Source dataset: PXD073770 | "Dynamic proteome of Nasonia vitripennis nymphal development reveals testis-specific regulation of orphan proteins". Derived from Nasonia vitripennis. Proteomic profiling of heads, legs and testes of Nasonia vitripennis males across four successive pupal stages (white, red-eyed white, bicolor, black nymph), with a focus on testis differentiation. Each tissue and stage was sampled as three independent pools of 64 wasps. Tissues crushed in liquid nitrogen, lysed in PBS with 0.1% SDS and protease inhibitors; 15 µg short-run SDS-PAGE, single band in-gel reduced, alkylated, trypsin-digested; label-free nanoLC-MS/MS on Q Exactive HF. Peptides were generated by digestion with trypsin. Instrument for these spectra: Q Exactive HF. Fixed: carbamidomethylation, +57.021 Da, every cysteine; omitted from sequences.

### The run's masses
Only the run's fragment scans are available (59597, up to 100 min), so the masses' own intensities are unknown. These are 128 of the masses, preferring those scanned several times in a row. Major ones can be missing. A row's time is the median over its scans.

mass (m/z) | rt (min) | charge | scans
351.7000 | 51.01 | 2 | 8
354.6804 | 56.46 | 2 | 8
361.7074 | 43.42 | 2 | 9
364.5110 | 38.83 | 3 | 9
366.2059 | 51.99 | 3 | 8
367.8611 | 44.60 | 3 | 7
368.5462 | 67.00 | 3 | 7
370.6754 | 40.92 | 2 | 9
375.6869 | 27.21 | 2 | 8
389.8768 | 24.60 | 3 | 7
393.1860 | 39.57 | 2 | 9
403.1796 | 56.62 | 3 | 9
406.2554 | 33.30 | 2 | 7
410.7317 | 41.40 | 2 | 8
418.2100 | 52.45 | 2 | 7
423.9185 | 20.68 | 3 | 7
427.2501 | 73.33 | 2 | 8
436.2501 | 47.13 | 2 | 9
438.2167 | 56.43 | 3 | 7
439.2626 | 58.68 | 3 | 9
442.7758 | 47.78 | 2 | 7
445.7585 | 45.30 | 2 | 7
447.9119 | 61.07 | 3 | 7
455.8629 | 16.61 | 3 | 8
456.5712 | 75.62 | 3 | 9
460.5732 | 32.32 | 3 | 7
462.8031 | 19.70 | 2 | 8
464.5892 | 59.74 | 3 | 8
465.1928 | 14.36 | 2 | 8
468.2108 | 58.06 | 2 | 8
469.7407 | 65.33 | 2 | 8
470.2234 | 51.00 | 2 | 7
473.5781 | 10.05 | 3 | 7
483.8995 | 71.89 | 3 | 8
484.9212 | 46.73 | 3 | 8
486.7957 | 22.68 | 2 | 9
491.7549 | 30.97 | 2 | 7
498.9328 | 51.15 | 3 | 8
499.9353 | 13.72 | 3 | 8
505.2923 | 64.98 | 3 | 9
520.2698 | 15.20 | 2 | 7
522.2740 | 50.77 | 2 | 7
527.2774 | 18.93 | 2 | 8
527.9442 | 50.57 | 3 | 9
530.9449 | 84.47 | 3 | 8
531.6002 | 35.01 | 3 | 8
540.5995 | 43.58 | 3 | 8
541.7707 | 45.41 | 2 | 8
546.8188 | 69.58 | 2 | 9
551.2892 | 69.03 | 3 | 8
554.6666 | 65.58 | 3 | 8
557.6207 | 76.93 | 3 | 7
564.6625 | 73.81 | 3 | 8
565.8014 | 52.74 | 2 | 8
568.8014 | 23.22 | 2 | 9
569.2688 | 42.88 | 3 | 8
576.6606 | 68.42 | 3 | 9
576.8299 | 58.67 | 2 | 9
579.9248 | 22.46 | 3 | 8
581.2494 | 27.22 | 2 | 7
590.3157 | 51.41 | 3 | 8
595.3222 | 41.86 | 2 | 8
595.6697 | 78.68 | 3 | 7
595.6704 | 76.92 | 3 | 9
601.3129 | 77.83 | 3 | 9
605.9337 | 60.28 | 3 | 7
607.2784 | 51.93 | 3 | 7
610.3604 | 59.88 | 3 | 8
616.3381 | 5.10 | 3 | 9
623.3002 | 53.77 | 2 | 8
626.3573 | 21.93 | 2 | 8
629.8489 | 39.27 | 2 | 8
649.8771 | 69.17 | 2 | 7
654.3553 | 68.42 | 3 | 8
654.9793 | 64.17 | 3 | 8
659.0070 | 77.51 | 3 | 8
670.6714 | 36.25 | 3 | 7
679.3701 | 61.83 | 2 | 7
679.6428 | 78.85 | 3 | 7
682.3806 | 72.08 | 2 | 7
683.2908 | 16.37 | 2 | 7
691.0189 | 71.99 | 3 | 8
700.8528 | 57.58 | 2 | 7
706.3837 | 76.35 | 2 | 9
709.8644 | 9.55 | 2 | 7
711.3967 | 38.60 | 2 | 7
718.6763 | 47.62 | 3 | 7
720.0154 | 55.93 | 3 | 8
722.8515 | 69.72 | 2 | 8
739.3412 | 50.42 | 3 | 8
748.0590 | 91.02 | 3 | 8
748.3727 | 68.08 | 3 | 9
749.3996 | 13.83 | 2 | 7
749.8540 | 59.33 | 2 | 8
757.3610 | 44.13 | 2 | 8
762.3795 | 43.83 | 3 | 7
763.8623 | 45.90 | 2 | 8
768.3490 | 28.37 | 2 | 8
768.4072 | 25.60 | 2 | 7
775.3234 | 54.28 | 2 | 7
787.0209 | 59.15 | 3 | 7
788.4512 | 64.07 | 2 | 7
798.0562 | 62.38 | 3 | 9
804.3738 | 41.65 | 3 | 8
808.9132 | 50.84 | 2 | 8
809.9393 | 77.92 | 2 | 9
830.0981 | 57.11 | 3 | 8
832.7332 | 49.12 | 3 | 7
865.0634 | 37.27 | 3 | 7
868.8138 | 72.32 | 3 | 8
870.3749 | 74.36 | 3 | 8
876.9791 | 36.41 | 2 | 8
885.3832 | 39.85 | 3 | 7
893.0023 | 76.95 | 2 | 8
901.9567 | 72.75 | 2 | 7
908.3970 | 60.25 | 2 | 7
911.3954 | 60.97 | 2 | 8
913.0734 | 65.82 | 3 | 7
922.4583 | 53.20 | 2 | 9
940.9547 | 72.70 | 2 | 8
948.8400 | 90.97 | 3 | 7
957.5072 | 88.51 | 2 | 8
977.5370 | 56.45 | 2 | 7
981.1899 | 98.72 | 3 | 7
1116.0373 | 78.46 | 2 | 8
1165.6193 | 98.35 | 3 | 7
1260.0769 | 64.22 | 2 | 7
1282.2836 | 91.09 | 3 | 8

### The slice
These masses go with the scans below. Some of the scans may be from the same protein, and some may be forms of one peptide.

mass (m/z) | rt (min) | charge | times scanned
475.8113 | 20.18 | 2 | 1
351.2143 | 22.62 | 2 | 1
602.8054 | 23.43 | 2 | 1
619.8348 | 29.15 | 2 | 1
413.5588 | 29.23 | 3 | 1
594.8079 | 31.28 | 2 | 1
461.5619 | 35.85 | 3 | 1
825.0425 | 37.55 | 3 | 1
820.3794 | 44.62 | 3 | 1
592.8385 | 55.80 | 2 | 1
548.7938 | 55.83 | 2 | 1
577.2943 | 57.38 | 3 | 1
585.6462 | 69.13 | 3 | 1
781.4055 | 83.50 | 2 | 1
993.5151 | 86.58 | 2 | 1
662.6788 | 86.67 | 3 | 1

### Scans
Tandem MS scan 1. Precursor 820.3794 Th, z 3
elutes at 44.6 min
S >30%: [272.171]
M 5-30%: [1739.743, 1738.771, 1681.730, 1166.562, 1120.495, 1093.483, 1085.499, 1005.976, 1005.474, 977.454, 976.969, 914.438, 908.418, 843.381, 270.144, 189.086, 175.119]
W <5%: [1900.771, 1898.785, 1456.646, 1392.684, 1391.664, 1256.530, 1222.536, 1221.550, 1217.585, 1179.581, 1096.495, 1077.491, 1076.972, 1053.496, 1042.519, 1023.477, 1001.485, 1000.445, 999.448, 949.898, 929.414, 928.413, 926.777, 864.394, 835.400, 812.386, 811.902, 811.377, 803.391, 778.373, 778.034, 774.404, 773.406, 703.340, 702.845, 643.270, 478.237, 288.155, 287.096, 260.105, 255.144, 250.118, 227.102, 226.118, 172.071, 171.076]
Peptide: STVCGPESFTPDHKPIMGEDPR selected as M+2 (strong)
From: Sarcosine dehydrogenase (A0A7M7H5V6)
Peak identities: 272.171 = y2 | 1005.976 = y18^2 isotope | 914.438 = y8 | 270.144 = b3-H2O | 1005.474 = y18^2 | 175.119 = y1 | 189.086 = b2 | 1085.499 = y19^2 | 976.969 = y17^2 | 1093.483 = b20^2 | 171.076 = b2-H2O | 1391.664 = y12 | 1179.581 = y10 | 288.155 = b3 | 260.105 = int VC | 227.102 = int PE | 478.237 = int PDHK | 1076.972 = y19-NH3^2 | 255.144 = y2-NH3 | 1042.519 = y9 | 643.270 = int PIMGED

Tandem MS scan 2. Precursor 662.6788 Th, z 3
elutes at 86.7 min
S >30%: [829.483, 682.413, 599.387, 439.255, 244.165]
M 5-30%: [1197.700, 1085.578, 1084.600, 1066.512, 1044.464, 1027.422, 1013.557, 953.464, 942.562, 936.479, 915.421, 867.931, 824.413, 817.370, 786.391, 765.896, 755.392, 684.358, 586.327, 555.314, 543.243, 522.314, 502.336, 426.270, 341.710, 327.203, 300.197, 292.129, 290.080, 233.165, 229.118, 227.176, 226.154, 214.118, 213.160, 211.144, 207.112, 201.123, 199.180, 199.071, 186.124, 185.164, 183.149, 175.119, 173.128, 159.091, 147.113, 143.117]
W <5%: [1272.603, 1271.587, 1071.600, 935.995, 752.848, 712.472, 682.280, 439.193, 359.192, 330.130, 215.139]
Peptide: IVNVEEACELFPLLDPK (very strong)
From: Sarcosine dehydrogenase (A0A7M7H5V6)
Peak identities: 682.413 = y6 | 244.165 = y2 | 439.255 = int PLLD | 829.483 = y7 | 183.149 = int PL-CO | 211.144 = int PL | 185.164 = a2 | 755.392 = b7 | 147.113 = y1 | 327.203 = b3 | 1044.464 = b9 | 213.160 = b2 | 226.154 = y2-H2O | 214.118 = int VN | 942.562 = y8 | 684.358 = b6 | 290.080 = int CE | 555.314 = b5 | 186.124 = int VN-CO | 426.270 = b4 | 199.180 = int LL-CO | 915.421 = b8 | 341.710 = y6^2 | 229.118 = int VE | 227.176 = int LL | 1071.600 = y9 | 359.192 = y3 | 330.130 = int EEA
Another precursor seems to contribute: LSEATFHIADWLPTLLR (3+), giving 175.119 = y1 | 201.123 = b2 | 502.336 = y4 | 599.387 = y5 | 712.472 = y6 | 1197.700 = y10

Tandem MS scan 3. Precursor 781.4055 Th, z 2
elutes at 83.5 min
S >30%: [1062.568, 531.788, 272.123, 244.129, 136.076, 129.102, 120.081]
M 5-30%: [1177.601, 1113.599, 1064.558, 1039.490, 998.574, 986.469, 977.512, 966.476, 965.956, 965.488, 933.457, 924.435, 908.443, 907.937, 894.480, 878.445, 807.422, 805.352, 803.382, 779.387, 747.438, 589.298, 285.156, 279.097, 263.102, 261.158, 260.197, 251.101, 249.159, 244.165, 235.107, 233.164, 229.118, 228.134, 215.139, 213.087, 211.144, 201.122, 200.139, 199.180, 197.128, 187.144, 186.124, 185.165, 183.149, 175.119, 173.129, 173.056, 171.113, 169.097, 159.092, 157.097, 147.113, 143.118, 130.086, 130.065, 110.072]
Peptide: DGVIDPAM[Oxidation]MTAALIK (strong); DGVIDPAMM[Oxidation]TAALIK (very weak)
From: Sarcosine dehydrogenase (A0A7M7H5V6)
Peak identities under the best match: 272.123 = b3 | 129.102 = y1-H2O | 1062.568 = y10 | 531.788 = y10^2 | 244.129 = a3 | 1177.601 = y11 | 998.574 = y10-CH4SO | 147.113 = y1 | 1113.599 = y11-CH4SO | 130.086 = y1-NH3 | 173.056 = b2 | 894.480 = y8 | 589.298 = y11^2 | 260.197 = y2 | 747.438 = y7

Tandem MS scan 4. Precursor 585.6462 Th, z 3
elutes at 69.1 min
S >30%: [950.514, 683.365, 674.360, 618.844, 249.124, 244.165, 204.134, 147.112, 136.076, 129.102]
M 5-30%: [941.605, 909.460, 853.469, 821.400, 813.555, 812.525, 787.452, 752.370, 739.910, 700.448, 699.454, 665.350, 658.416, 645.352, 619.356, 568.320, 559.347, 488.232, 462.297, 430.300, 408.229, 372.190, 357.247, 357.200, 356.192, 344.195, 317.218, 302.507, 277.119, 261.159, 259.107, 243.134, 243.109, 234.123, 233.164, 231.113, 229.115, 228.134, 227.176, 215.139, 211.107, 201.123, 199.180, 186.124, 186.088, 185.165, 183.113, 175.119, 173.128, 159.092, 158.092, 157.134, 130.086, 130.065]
Peptide: EFLETGKYEVEILGK (very strong)
From: Sarcosine dehydrogenase (A0A7M7H5V6)
Peak identities: 129.102 = y1-H2O | 136.076 = imm. Y | 249.124 = a2 | 618.844 = y11^2 | 204.134 = y2 | 950.514 = y8 | 674.360 = y12-H2O^2 | 147.112 = y1 | 683.365 = y12^2 | 317.218 = y3 | 186.124 = y2-H2O | 243.134 = int LE | 739.910 = y13^2 | 559.347 = y5 | 199.180 = int IL-CO | 568.320 = y10^2 | 658.416 = y6 | 787.452 = y7 | 233.164 = int FL-CO | 215.139 = int LE-CO | 277.119 = b2 | 130.086 = y1-NH3 | 372.190 = b3-H2O | 259.107 = b2-H2O | 430.300 = y4 | 261.159 = int FL | 227.176 = int IL

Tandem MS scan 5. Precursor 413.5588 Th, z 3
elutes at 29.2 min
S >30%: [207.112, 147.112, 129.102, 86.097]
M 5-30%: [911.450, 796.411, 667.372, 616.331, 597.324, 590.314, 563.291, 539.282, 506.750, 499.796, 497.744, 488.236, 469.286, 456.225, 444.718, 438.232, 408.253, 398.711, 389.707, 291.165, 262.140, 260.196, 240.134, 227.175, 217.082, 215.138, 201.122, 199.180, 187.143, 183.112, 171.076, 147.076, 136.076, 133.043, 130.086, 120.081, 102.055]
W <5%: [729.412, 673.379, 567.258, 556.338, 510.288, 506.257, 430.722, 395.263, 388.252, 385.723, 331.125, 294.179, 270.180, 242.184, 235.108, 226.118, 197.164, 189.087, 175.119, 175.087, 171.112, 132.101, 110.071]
Peptide: ILTDEKTFGSK (very strong)
From: Sarcosine dehydrogenase (A0A7M7H5V6)
Peak identities: 86.097 = imm. L/I | 129.102 = y1-H2O | 147.112 = y1 | 506.750 = y9^2 | 199.180 = a2 | 120.081 = imm. F | 130.086 = y1-NH3 | 563.291 = y10^2 | 539.282 = y5 | 389.707 = y7-H2O^2 | 227.175 = b2 | 911.450 = y8 | 102.055 = imm. E | 796.411 = y7 | 667.372 = y6 | 456.225 = y8^2 | 217.082 = int TD | 398.711 = y7^2 | 215.138 = int LT | 497.744 = y9-H2O^2 | 187.143 = int LT-CO | 291.165 = y3 | 438.232 = y4 | 189.087 = int TD-CO | 506.257 = int EKTF

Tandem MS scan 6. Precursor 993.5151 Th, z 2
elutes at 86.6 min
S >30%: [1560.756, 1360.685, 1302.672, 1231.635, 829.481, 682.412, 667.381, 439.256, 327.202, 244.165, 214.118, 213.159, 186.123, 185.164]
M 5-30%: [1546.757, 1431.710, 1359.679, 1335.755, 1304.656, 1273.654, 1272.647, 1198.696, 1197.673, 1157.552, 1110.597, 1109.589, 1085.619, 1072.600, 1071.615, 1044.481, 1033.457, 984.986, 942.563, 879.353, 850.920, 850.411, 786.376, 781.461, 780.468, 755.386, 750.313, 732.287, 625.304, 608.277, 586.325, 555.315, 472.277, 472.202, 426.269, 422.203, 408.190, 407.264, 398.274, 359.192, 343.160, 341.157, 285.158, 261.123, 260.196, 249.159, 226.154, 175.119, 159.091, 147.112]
Same neutral mass as scan 2, in a different charge state and at about the same time. Recurring here: scan 2's b7, y1, y2, y3, y6, y7, y8 and y9.
Peptide: IVNVEEACELFPLLDPK (very strong)
From: Sarcosine dehydrogenase (A0A7M7H5V6)
Peak identities: 682.412 = y6 | 244.165 = y2 | 327.202 = b3 | 439.256 = int PLLD | 829.481 = y7 | 1302.672 = y11 | 1231.635 = y10 | 1560.756 = y13 | 185.164 = a2 | 186.123 = int VN-CO | 213.159 = b2 | 214.118 = int VN | 359.192 = y3 | 1431.710 = y12 | 398.274 = a4 | 942.563 = y8 | 147.112 = y1 | 426.269 = b4 | 1071.615 = y9 | 343.160 = int NVE | 226.154 = y2-H2O | 555.315 = b5 | 472.202 = int NVEE | 755.386 = b7 | 472.277 = y4 | 1157.552 = b10

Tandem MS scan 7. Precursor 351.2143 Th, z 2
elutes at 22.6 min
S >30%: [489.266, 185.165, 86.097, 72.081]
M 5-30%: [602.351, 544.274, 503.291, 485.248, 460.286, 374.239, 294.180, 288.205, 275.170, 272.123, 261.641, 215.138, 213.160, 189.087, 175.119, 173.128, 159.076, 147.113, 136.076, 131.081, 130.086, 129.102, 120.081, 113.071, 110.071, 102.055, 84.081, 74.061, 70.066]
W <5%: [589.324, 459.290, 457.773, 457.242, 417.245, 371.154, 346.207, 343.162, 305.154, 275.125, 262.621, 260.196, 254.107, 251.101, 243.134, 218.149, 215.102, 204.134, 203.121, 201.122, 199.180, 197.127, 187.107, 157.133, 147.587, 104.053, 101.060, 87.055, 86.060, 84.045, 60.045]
Peptide: VLDVGAK (very strong)
From: Sarcosine dehydrogenase (A0A7M7H5V6)
Peak identities: 72.081 = imm. V | 86.097 = imm. L/I | 185.165 = a2 | 489.266 = y5 | 147.113 = y1 | 129.102 = y1-H2O | 374.239 = y4 | 602.351 = y6 | 275.170 = y3 | 84.081 = imm. K-NH3 | 130.086 = y1-NH3 | 213.160 = b2 | 272.123 = int DVG | 218.149 = y2 | 343.162 = int DVGA | 201.122 = y2-NH3 | 215.102 = int DV | 187.107 = int DV-CO

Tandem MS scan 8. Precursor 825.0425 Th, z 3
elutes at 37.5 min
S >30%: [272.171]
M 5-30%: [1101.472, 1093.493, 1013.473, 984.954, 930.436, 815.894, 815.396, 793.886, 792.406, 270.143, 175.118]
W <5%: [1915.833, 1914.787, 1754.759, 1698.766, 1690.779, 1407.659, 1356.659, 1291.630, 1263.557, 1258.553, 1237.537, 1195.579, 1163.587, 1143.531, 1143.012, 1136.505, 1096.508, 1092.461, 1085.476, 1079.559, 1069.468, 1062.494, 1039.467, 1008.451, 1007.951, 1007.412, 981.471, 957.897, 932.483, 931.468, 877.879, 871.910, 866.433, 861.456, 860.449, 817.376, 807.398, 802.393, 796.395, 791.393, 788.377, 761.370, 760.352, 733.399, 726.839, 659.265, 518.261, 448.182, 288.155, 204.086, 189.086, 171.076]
Peptide: STVCGPESFTPDHKPIM[Oxidation]GEDPR (strong)
From: Sarcosine dehydrogenase (A0A7M7H5V6)
Peak identities: 272.171 = y2 | 270.143 = b3-H2O | 1013.473 = y18^2 | 175.118 = y1 | 1101.472 = b20^2 | 1093.493 = y19^2 | 984.954 = y17^2 | 930.436 = y8 | 189.086 = b2 | 871.910 = y15^2 | 1195.579 = y10 | 1407.659 = y12 | 288.155 = b3 | 171.076 = b2-H2O | 981.471 = y18-CH4SO^2 | 866.433 = y8-CH4SO | 448.182 = b4 | 659.265 = int PIM[Oxidation]GED | 1092.461 = b20-H2O^2 | 1143.012 = y20^2

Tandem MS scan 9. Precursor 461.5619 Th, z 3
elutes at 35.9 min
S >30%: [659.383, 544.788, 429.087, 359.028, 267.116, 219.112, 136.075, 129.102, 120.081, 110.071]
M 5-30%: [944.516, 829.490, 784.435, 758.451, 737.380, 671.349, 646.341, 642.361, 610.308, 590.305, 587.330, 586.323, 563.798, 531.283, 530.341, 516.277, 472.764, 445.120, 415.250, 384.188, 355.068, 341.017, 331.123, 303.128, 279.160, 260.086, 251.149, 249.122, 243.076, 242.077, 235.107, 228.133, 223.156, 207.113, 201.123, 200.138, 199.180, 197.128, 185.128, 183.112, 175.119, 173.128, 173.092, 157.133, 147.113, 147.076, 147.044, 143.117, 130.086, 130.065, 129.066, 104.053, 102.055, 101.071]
Peptide: YMGSDAVENLRK (very strong)
From: Sarcosine dehydrogenase (A0A7M7H5V6)
Peak identities: 136.075 = imm. Y | 659.383 = y5 | 129.102 = y1-H2O | 267.116 = a2 | 544.788 = y10^2 | 758.451 = y6 | 147.113 = y1 | 530.341 = y4 | 331.123 = int GSDA | 610.308 = y11^2 | 260.086 = int GSD | 130.086 = y1-NH3 | 829.490 = y7 | 415.250 = y7^2 | 104.053 = imm. M | 200.138 = y3-NH3^2 | 102.055 = imm. E | 242.077 = int GSD-H2O | 642.361 = y5-NH3 | 472.764 = y8^2 | 944.516 = y8 | 516.277 = y9^2

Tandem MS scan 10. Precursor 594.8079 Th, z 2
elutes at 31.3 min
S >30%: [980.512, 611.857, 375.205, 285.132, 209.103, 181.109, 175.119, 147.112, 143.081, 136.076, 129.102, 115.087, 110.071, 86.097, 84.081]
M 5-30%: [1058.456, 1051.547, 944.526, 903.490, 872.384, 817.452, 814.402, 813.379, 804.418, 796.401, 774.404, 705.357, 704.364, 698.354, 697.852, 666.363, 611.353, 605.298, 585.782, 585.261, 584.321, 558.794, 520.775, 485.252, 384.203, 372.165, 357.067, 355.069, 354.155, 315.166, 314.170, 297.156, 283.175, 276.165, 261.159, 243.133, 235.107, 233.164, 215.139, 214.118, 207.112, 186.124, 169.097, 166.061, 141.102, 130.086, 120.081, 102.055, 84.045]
Peptide: HAYIVTEPMK (very strong)
From: Sarcosine dehydrogenase (A0A7M7H5V6)
Peak identities: 129.102 = y1-H2O | 209.103 = b2 | 110.071 = imm. H | 84.081 = imm. K-NH3 | 375.205 = y3 | 86.097 = imm. L/I | 147.112 = y1 | 980.512 = y8 | 181.109 = a2 | 136.076 = imm. Y | 130.086 = y1-NH3 | 207.112 = int AY-CO | 372.165 = b3 | 814.402 = b7 | 1051.547 = y9 | 354.155 = b3-H2O | 485.252 = b4 | 235.107 = int AY | 796.401 = b7-H2O | 84.045 = imm. E-H2O | 102.055 = imm. E | 704.364 = y6 | 584.321 = b5 | 605.298 = y5 | 817.452 = y7

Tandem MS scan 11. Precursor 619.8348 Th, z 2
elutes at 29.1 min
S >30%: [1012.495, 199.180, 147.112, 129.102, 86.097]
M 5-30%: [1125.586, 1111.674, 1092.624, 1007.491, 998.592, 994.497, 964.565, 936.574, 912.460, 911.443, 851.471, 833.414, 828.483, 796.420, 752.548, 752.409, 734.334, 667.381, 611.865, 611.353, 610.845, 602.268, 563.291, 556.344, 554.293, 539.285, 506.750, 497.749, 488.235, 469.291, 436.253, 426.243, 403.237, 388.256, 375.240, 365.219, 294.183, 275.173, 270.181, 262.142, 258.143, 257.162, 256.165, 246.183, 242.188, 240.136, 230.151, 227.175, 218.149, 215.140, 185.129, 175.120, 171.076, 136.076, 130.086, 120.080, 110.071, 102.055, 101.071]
Same neutral mass as scan 5, at another charge and at about the same time. Recurring here: scan 5's b2, y1, y5, y6, y7, y8, y9^2 and y10^2.
Peptide: ILTDEKTFGSK (very strong)
From: Sarcosine dehydrogenase (A0A7M7H5V6)
Peak identities: 129.102 = y1-H2O | 86.097 = imm. L/I | 199.180 = a2 | 1012.495 = y9 | 147.112 = y1 | 563.291 = y10^2 | 227.175 = b2 | 506.750 = y9^2 | 258.143 = int EK | 911.443 = y8 | 130.086 = y1-NH3 | 120.080 = imm. F | 796.420 = y7 | 102.055 = imm. E | 539.285 = y5 | 497.749 = y9-H2O^2 | 215.140 = int LT | 240.136 = int EK-H2O | 994.497 = y9-H2O | 667.381 = y6 | 554.293 = y10-H2O^2 | 1125.586 = y10 | 230.151 = int KT
Another precursor seems to contribute: KLGIVLKPEDK (2+), giving 242.188 = b2 | 262.142 = y2 | 488.235 = y4 | 828.483 = y7 | 998.592 = y9 | 1111.674 = y10

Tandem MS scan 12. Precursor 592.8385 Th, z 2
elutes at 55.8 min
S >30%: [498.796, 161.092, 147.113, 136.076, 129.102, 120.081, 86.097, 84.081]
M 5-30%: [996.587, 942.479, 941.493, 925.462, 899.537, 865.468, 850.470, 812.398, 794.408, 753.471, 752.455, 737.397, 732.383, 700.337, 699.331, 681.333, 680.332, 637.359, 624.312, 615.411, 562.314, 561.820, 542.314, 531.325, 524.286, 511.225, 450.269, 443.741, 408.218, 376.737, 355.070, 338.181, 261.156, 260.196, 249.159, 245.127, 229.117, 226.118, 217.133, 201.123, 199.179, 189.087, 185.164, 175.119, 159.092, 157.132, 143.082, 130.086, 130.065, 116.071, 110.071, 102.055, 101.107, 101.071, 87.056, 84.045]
Peptide: TSPFHELLLK (very strong)
From: Sarcosine dehydrogenase (A0A7M7H5V6)
Peak identities: 86.097 = imm. L/I | 498.796 = y8^2 | 129.102 = y1-H2O | 147.113 = y1 | 84.081 = imm. K-NH3 | 161.092 = a2 | 120.081 = imm. F | 110.071 = imm. H | 189.087 = b2 | 752.455 = y6 | 130.086 = y1-NH3 | 996.587 = y8 | 217.133 = int PF-CO | 737.397 = int PFHELL | 376.737 = y6^2 | 260.196 = y2 | 899.537 = y7 | 542.314 = y9^2 | 102.055 = imm. E | 624.312 = int PFHEL | 245.127 = int PF | 84.045 = imm. E-H2O | 615.411 = y5 | 925.462 = b8 | 511.225 = int PFHE | 450.269 = y7^2 | 101.107 = imm. K | 812.398 = b7

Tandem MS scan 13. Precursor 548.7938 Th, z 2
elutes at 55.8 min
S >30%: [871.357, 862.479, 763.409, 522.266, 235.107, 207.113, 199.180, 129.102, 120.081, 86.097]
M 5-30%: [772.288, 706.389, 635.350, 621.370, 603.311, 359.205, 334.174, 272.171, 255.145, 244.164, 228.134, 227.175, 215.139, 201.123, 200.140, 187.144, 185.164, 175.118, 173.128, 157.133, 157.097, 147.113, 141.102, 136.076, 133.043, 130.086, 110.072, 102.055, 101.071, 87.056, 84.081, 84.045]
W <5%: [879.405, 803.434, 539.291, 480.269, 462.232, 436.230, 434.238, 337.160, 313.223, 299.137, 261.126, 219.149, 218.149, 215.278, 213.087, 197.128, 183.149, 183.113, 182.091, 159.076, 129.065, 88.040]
Peptide: SFVGAIYSPR (very strong)
From: Sarcosine dehydrogenase (A0A7M7H5V6)
Peak identities: 86.097 = imm. L/I | 207.113 = a2 | 763.409 = y7 | 235.107 = b2 | 862.479 = y8 | 129.102 = int VG-CO | 522.266 = y4 | 120.081 = imm. F | 635.350 = y5 | 136.076 = imm. Y | 706.389 = y6 | 175.118 = y1 | 228.134 = int VGA | 359.205 = y3 | 101.071 = int GA-CO | 272.171 = y2 | 255.145 = y2-NH3 | 157.097 = int VG | 334.174 = b3 | 129.065 = int GA | 462.232 = b5 | 434.238 = a5

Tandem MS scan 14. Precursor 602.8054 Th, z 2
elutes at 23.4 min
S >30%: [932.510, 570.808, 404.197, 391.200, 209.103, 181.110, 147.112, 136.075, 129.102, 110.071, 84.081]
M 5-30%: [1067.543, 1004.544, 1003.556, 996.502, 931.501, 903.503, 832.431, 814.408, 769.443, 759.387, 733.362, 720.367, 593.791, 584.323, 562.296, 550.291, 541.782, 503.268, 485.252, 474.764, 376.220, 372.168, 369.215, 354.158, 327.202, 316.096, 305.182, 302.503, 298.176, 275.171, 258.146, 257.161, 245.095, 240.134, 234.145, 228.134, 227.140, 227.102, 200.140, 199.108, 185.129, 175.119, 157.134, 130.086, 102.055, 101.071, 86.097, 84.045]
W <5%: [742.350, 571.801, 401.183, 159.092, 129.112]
Against scan 10, the neutral mass is about 15.99 Da heavier. The peaks in common include that scan's b2, b3, b4, b5, b7 and y1. Shifted by that mass: that scan's y3 to 391.200, y6 to 720.367, y8 to 996.502, y9 to 1067.543.
Peptide: HAYIVTEPM[Oxidation]K (very strong)
From: Sarcosine dehydrogenase (A0A7M7H5V6)
Peak identities: 209.103 = b2 | 129.102 = y1-H2O | 110.071 = imm. H | 391.200 = y3 | 147.112 = y1 | 136.075 = imm. Y | 84.081 = imm. K-NH3 | 570.808 = precursor-CH4SO^2 | 932.510 = y8-CH4SO | 181.110 = a2 | 327.202 = y3-CH4SO | 996.502 = y8 | 86.097 = imm. L/I | 130.086 = y1-NH3 | 354.158 = b3-H2O | 372.168 = b3 | 485.252 = b4 | 584.323 = b5 | 84.045 = imm. E-H2O | 814.408 = b7 | 593.791 = precursor-H2O^2 | 720.367 = y6 | 102.055 = imm. E | 769.443 = y7-CH4SO | 376.220 = int YIV | 1067.543 = y9 | 227.102 = int EP | 245.095 = int PM[Oxidation] | 199.108 = int EP-CO

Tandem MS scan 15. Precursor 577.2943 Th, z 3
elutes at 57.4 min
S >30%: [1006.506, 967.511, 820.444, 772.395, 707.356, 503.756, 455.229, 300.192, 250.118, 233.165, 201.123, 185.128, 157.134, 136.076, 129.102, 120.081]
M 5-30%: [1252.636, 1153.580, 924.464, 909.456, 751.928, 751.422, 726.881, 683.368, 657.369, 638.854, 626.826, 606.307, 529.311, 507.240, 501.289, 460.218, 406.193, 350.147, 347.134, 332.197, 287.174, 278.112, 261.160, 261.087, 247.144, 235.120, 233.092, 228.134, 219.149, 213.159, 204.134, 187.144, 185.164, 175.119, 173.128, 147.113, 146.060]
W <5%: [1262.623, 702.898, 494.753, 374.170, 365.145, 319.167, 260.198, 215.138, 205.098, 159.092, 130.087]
Peptide: NYSIVFPHDQPLSGR (very strong)
From: Sarcosine dehydrogenase (A0A7M7H5V6)
Peak identities: 250.118 = a2 | 1006.506 = y9 | 503.756 = y9^2 | 136.076 = imm. Y | 120.081 = imm. F | 455.229 = y8^2 | 201.123 = int SI | 772.395 = y7 | 300.192 = int SIV | 657.369 = y6 | 529.311 = y5 | 173.128 = int SI-CO | 347.134 = b3-H2O | 278.112 = b2 | 909.456 = y8 | 261.087 = b2-NH3 | 1153.580 = y10 | 726.881 = y13^2 | 185.164 = int IV-CO | 626.826 = y11^2 | 460.218 = b4-H2O | 235.120 = int PH | 175.119 = y1 | 1252.636 = y11 | 350.147 = int PHD | 213.159 = int IV | 219.149 = int VF-CO | 247.144 = int VF | 683.368 = y12^2 | 365.145 = b3 | 319.167 = y3 | 494.753 = y9-H2O^2
Another precursor seems to contribute: AIFITVTSDGK (2+), giving 147.113 = y1 | 185.128 = b2 | 204.134 = y2 | 332.197 = b3 | 406.193 = y4 | 507.240 = y5 | 606.307 = y6 | 707.356 = y7 | 820.444 = y8 | 967.511 = y9

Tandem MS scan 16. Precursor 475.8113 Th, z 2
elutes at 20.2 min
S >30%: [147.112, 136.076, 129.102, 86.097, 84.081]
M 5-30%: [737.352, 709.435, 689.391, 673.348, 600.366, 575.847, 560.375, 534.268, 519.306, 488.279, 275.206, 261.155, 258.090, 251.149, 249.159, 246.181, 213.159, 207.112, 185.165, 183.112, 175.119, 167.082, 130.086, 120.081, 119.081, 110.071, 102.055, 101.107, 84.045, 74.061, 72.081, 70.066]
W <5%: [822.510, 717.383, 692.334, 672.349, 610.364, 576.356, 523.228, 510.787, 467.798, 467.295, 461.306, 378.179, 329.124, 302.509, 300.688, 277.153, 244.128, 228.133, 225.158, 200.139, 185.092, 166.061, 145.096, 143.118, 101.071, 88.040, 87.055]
Peptide: KLVNLHVK (very strong)
From: Sarcosine dehydrogenase (A0A7M7H5V6)
Peak identities: 86.097 = imm. L/I | 129.102 = y1-H2O | 84.081 = imm. K-NH3 | 147.112 = y1 | 72.081 = imm. V | 110.071 = imm. H | 130.086 = y1-NH3 | 709.435 = y6 | 246.181 = y2 | 101.107 = a1 | 610.364 = y5 | 822.510 = y7 | 87.055 = imm. N | 225.158 = b2-NH3 | 467.295 = precursor-NH3^2

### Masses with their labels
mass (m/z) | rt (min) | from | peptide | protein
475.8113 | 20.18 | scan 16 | KLVNLHVK | Sarcosine dehydrogenase (A0A7M7H5V6)
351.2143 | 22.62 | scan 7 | VLDVGAK | Sarcosine dehydrogenase (A0A7M7H5V6)
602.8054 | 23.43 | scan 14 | HAYIVTEPM[Oxidation]K | Sarcosine dehydrogenase (A0A7M7H5V6)
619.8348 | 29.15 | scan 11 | ILTDEKTFGSK | Sarcosine dehydrogenase (A0A7M7H5V6)
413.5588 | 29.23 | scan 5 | ILTDEKTFGSK | Sarcosine dehydrogenase (A0A7M7H5V6)
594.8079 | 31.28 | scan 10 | HAYIVTEPMK | Sarcosine dehydrogenase (A0A7M7H5V6)
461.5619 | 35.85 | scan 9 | YMGSDAVENLRK | Sarcosine dehydrogenase (A0A7M7H5V6)
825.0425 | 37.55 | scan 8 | STVCGPESFTPDHKPIM[Oxidation]GEDPR | Sarcosine dehydrogenase (A0A7M7H5V6)
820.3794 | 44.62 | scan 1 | STVCGPESFTPDHKPIMGEDPR selected as M+2 | Sarcosine dehydrogenase (A0A7M7H5V6)
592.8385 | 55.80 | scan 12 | TSPFHELLLK | Sarcosine dehydrogenase (A0A7M7H5V6)
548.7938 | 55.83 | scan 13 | SFVGAIYSPR | Sarcosine dehydrogenase (A0A7M7H5V6)
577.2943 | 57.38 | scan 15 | NYSIVFPHDQPLSGR | Sarcosine dehydrogenase (A0A7M7H5V6)
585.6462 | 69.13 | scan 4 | EFLETGKYEVEILGK | Sarcosine dehydrogenase (A0A7M7H5V6)
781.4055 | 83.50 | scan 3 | DGVIDPAM[Oxidation]MTAALIK (site uncertain) | Sarcosine dehydrogenase (A0A7M7H5V6)
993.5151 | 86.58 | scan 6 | IVNVEEACELFPLLDPK | Sarcosine dehydrogenase (A0A7M7H5V6)
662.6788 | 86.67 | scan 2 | IVNVEEACELFPLLDPK | Sarcosine dehydrogenase (A0A7M7H5V6)

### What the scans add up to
- Scans 1, 2, 3, 4, 5, 6, 7, 8, 9, 10, 11, 12, 13, 14, 15 and 16: 12 peptides of Sarcosine dehydrogenase (A0A7M7H5V6). These scans cover residues 195-243, 261-271, 314-323, 399-420, 488-502, 506-515, 825-836, 842-849 and 899-913 of its 939 residues.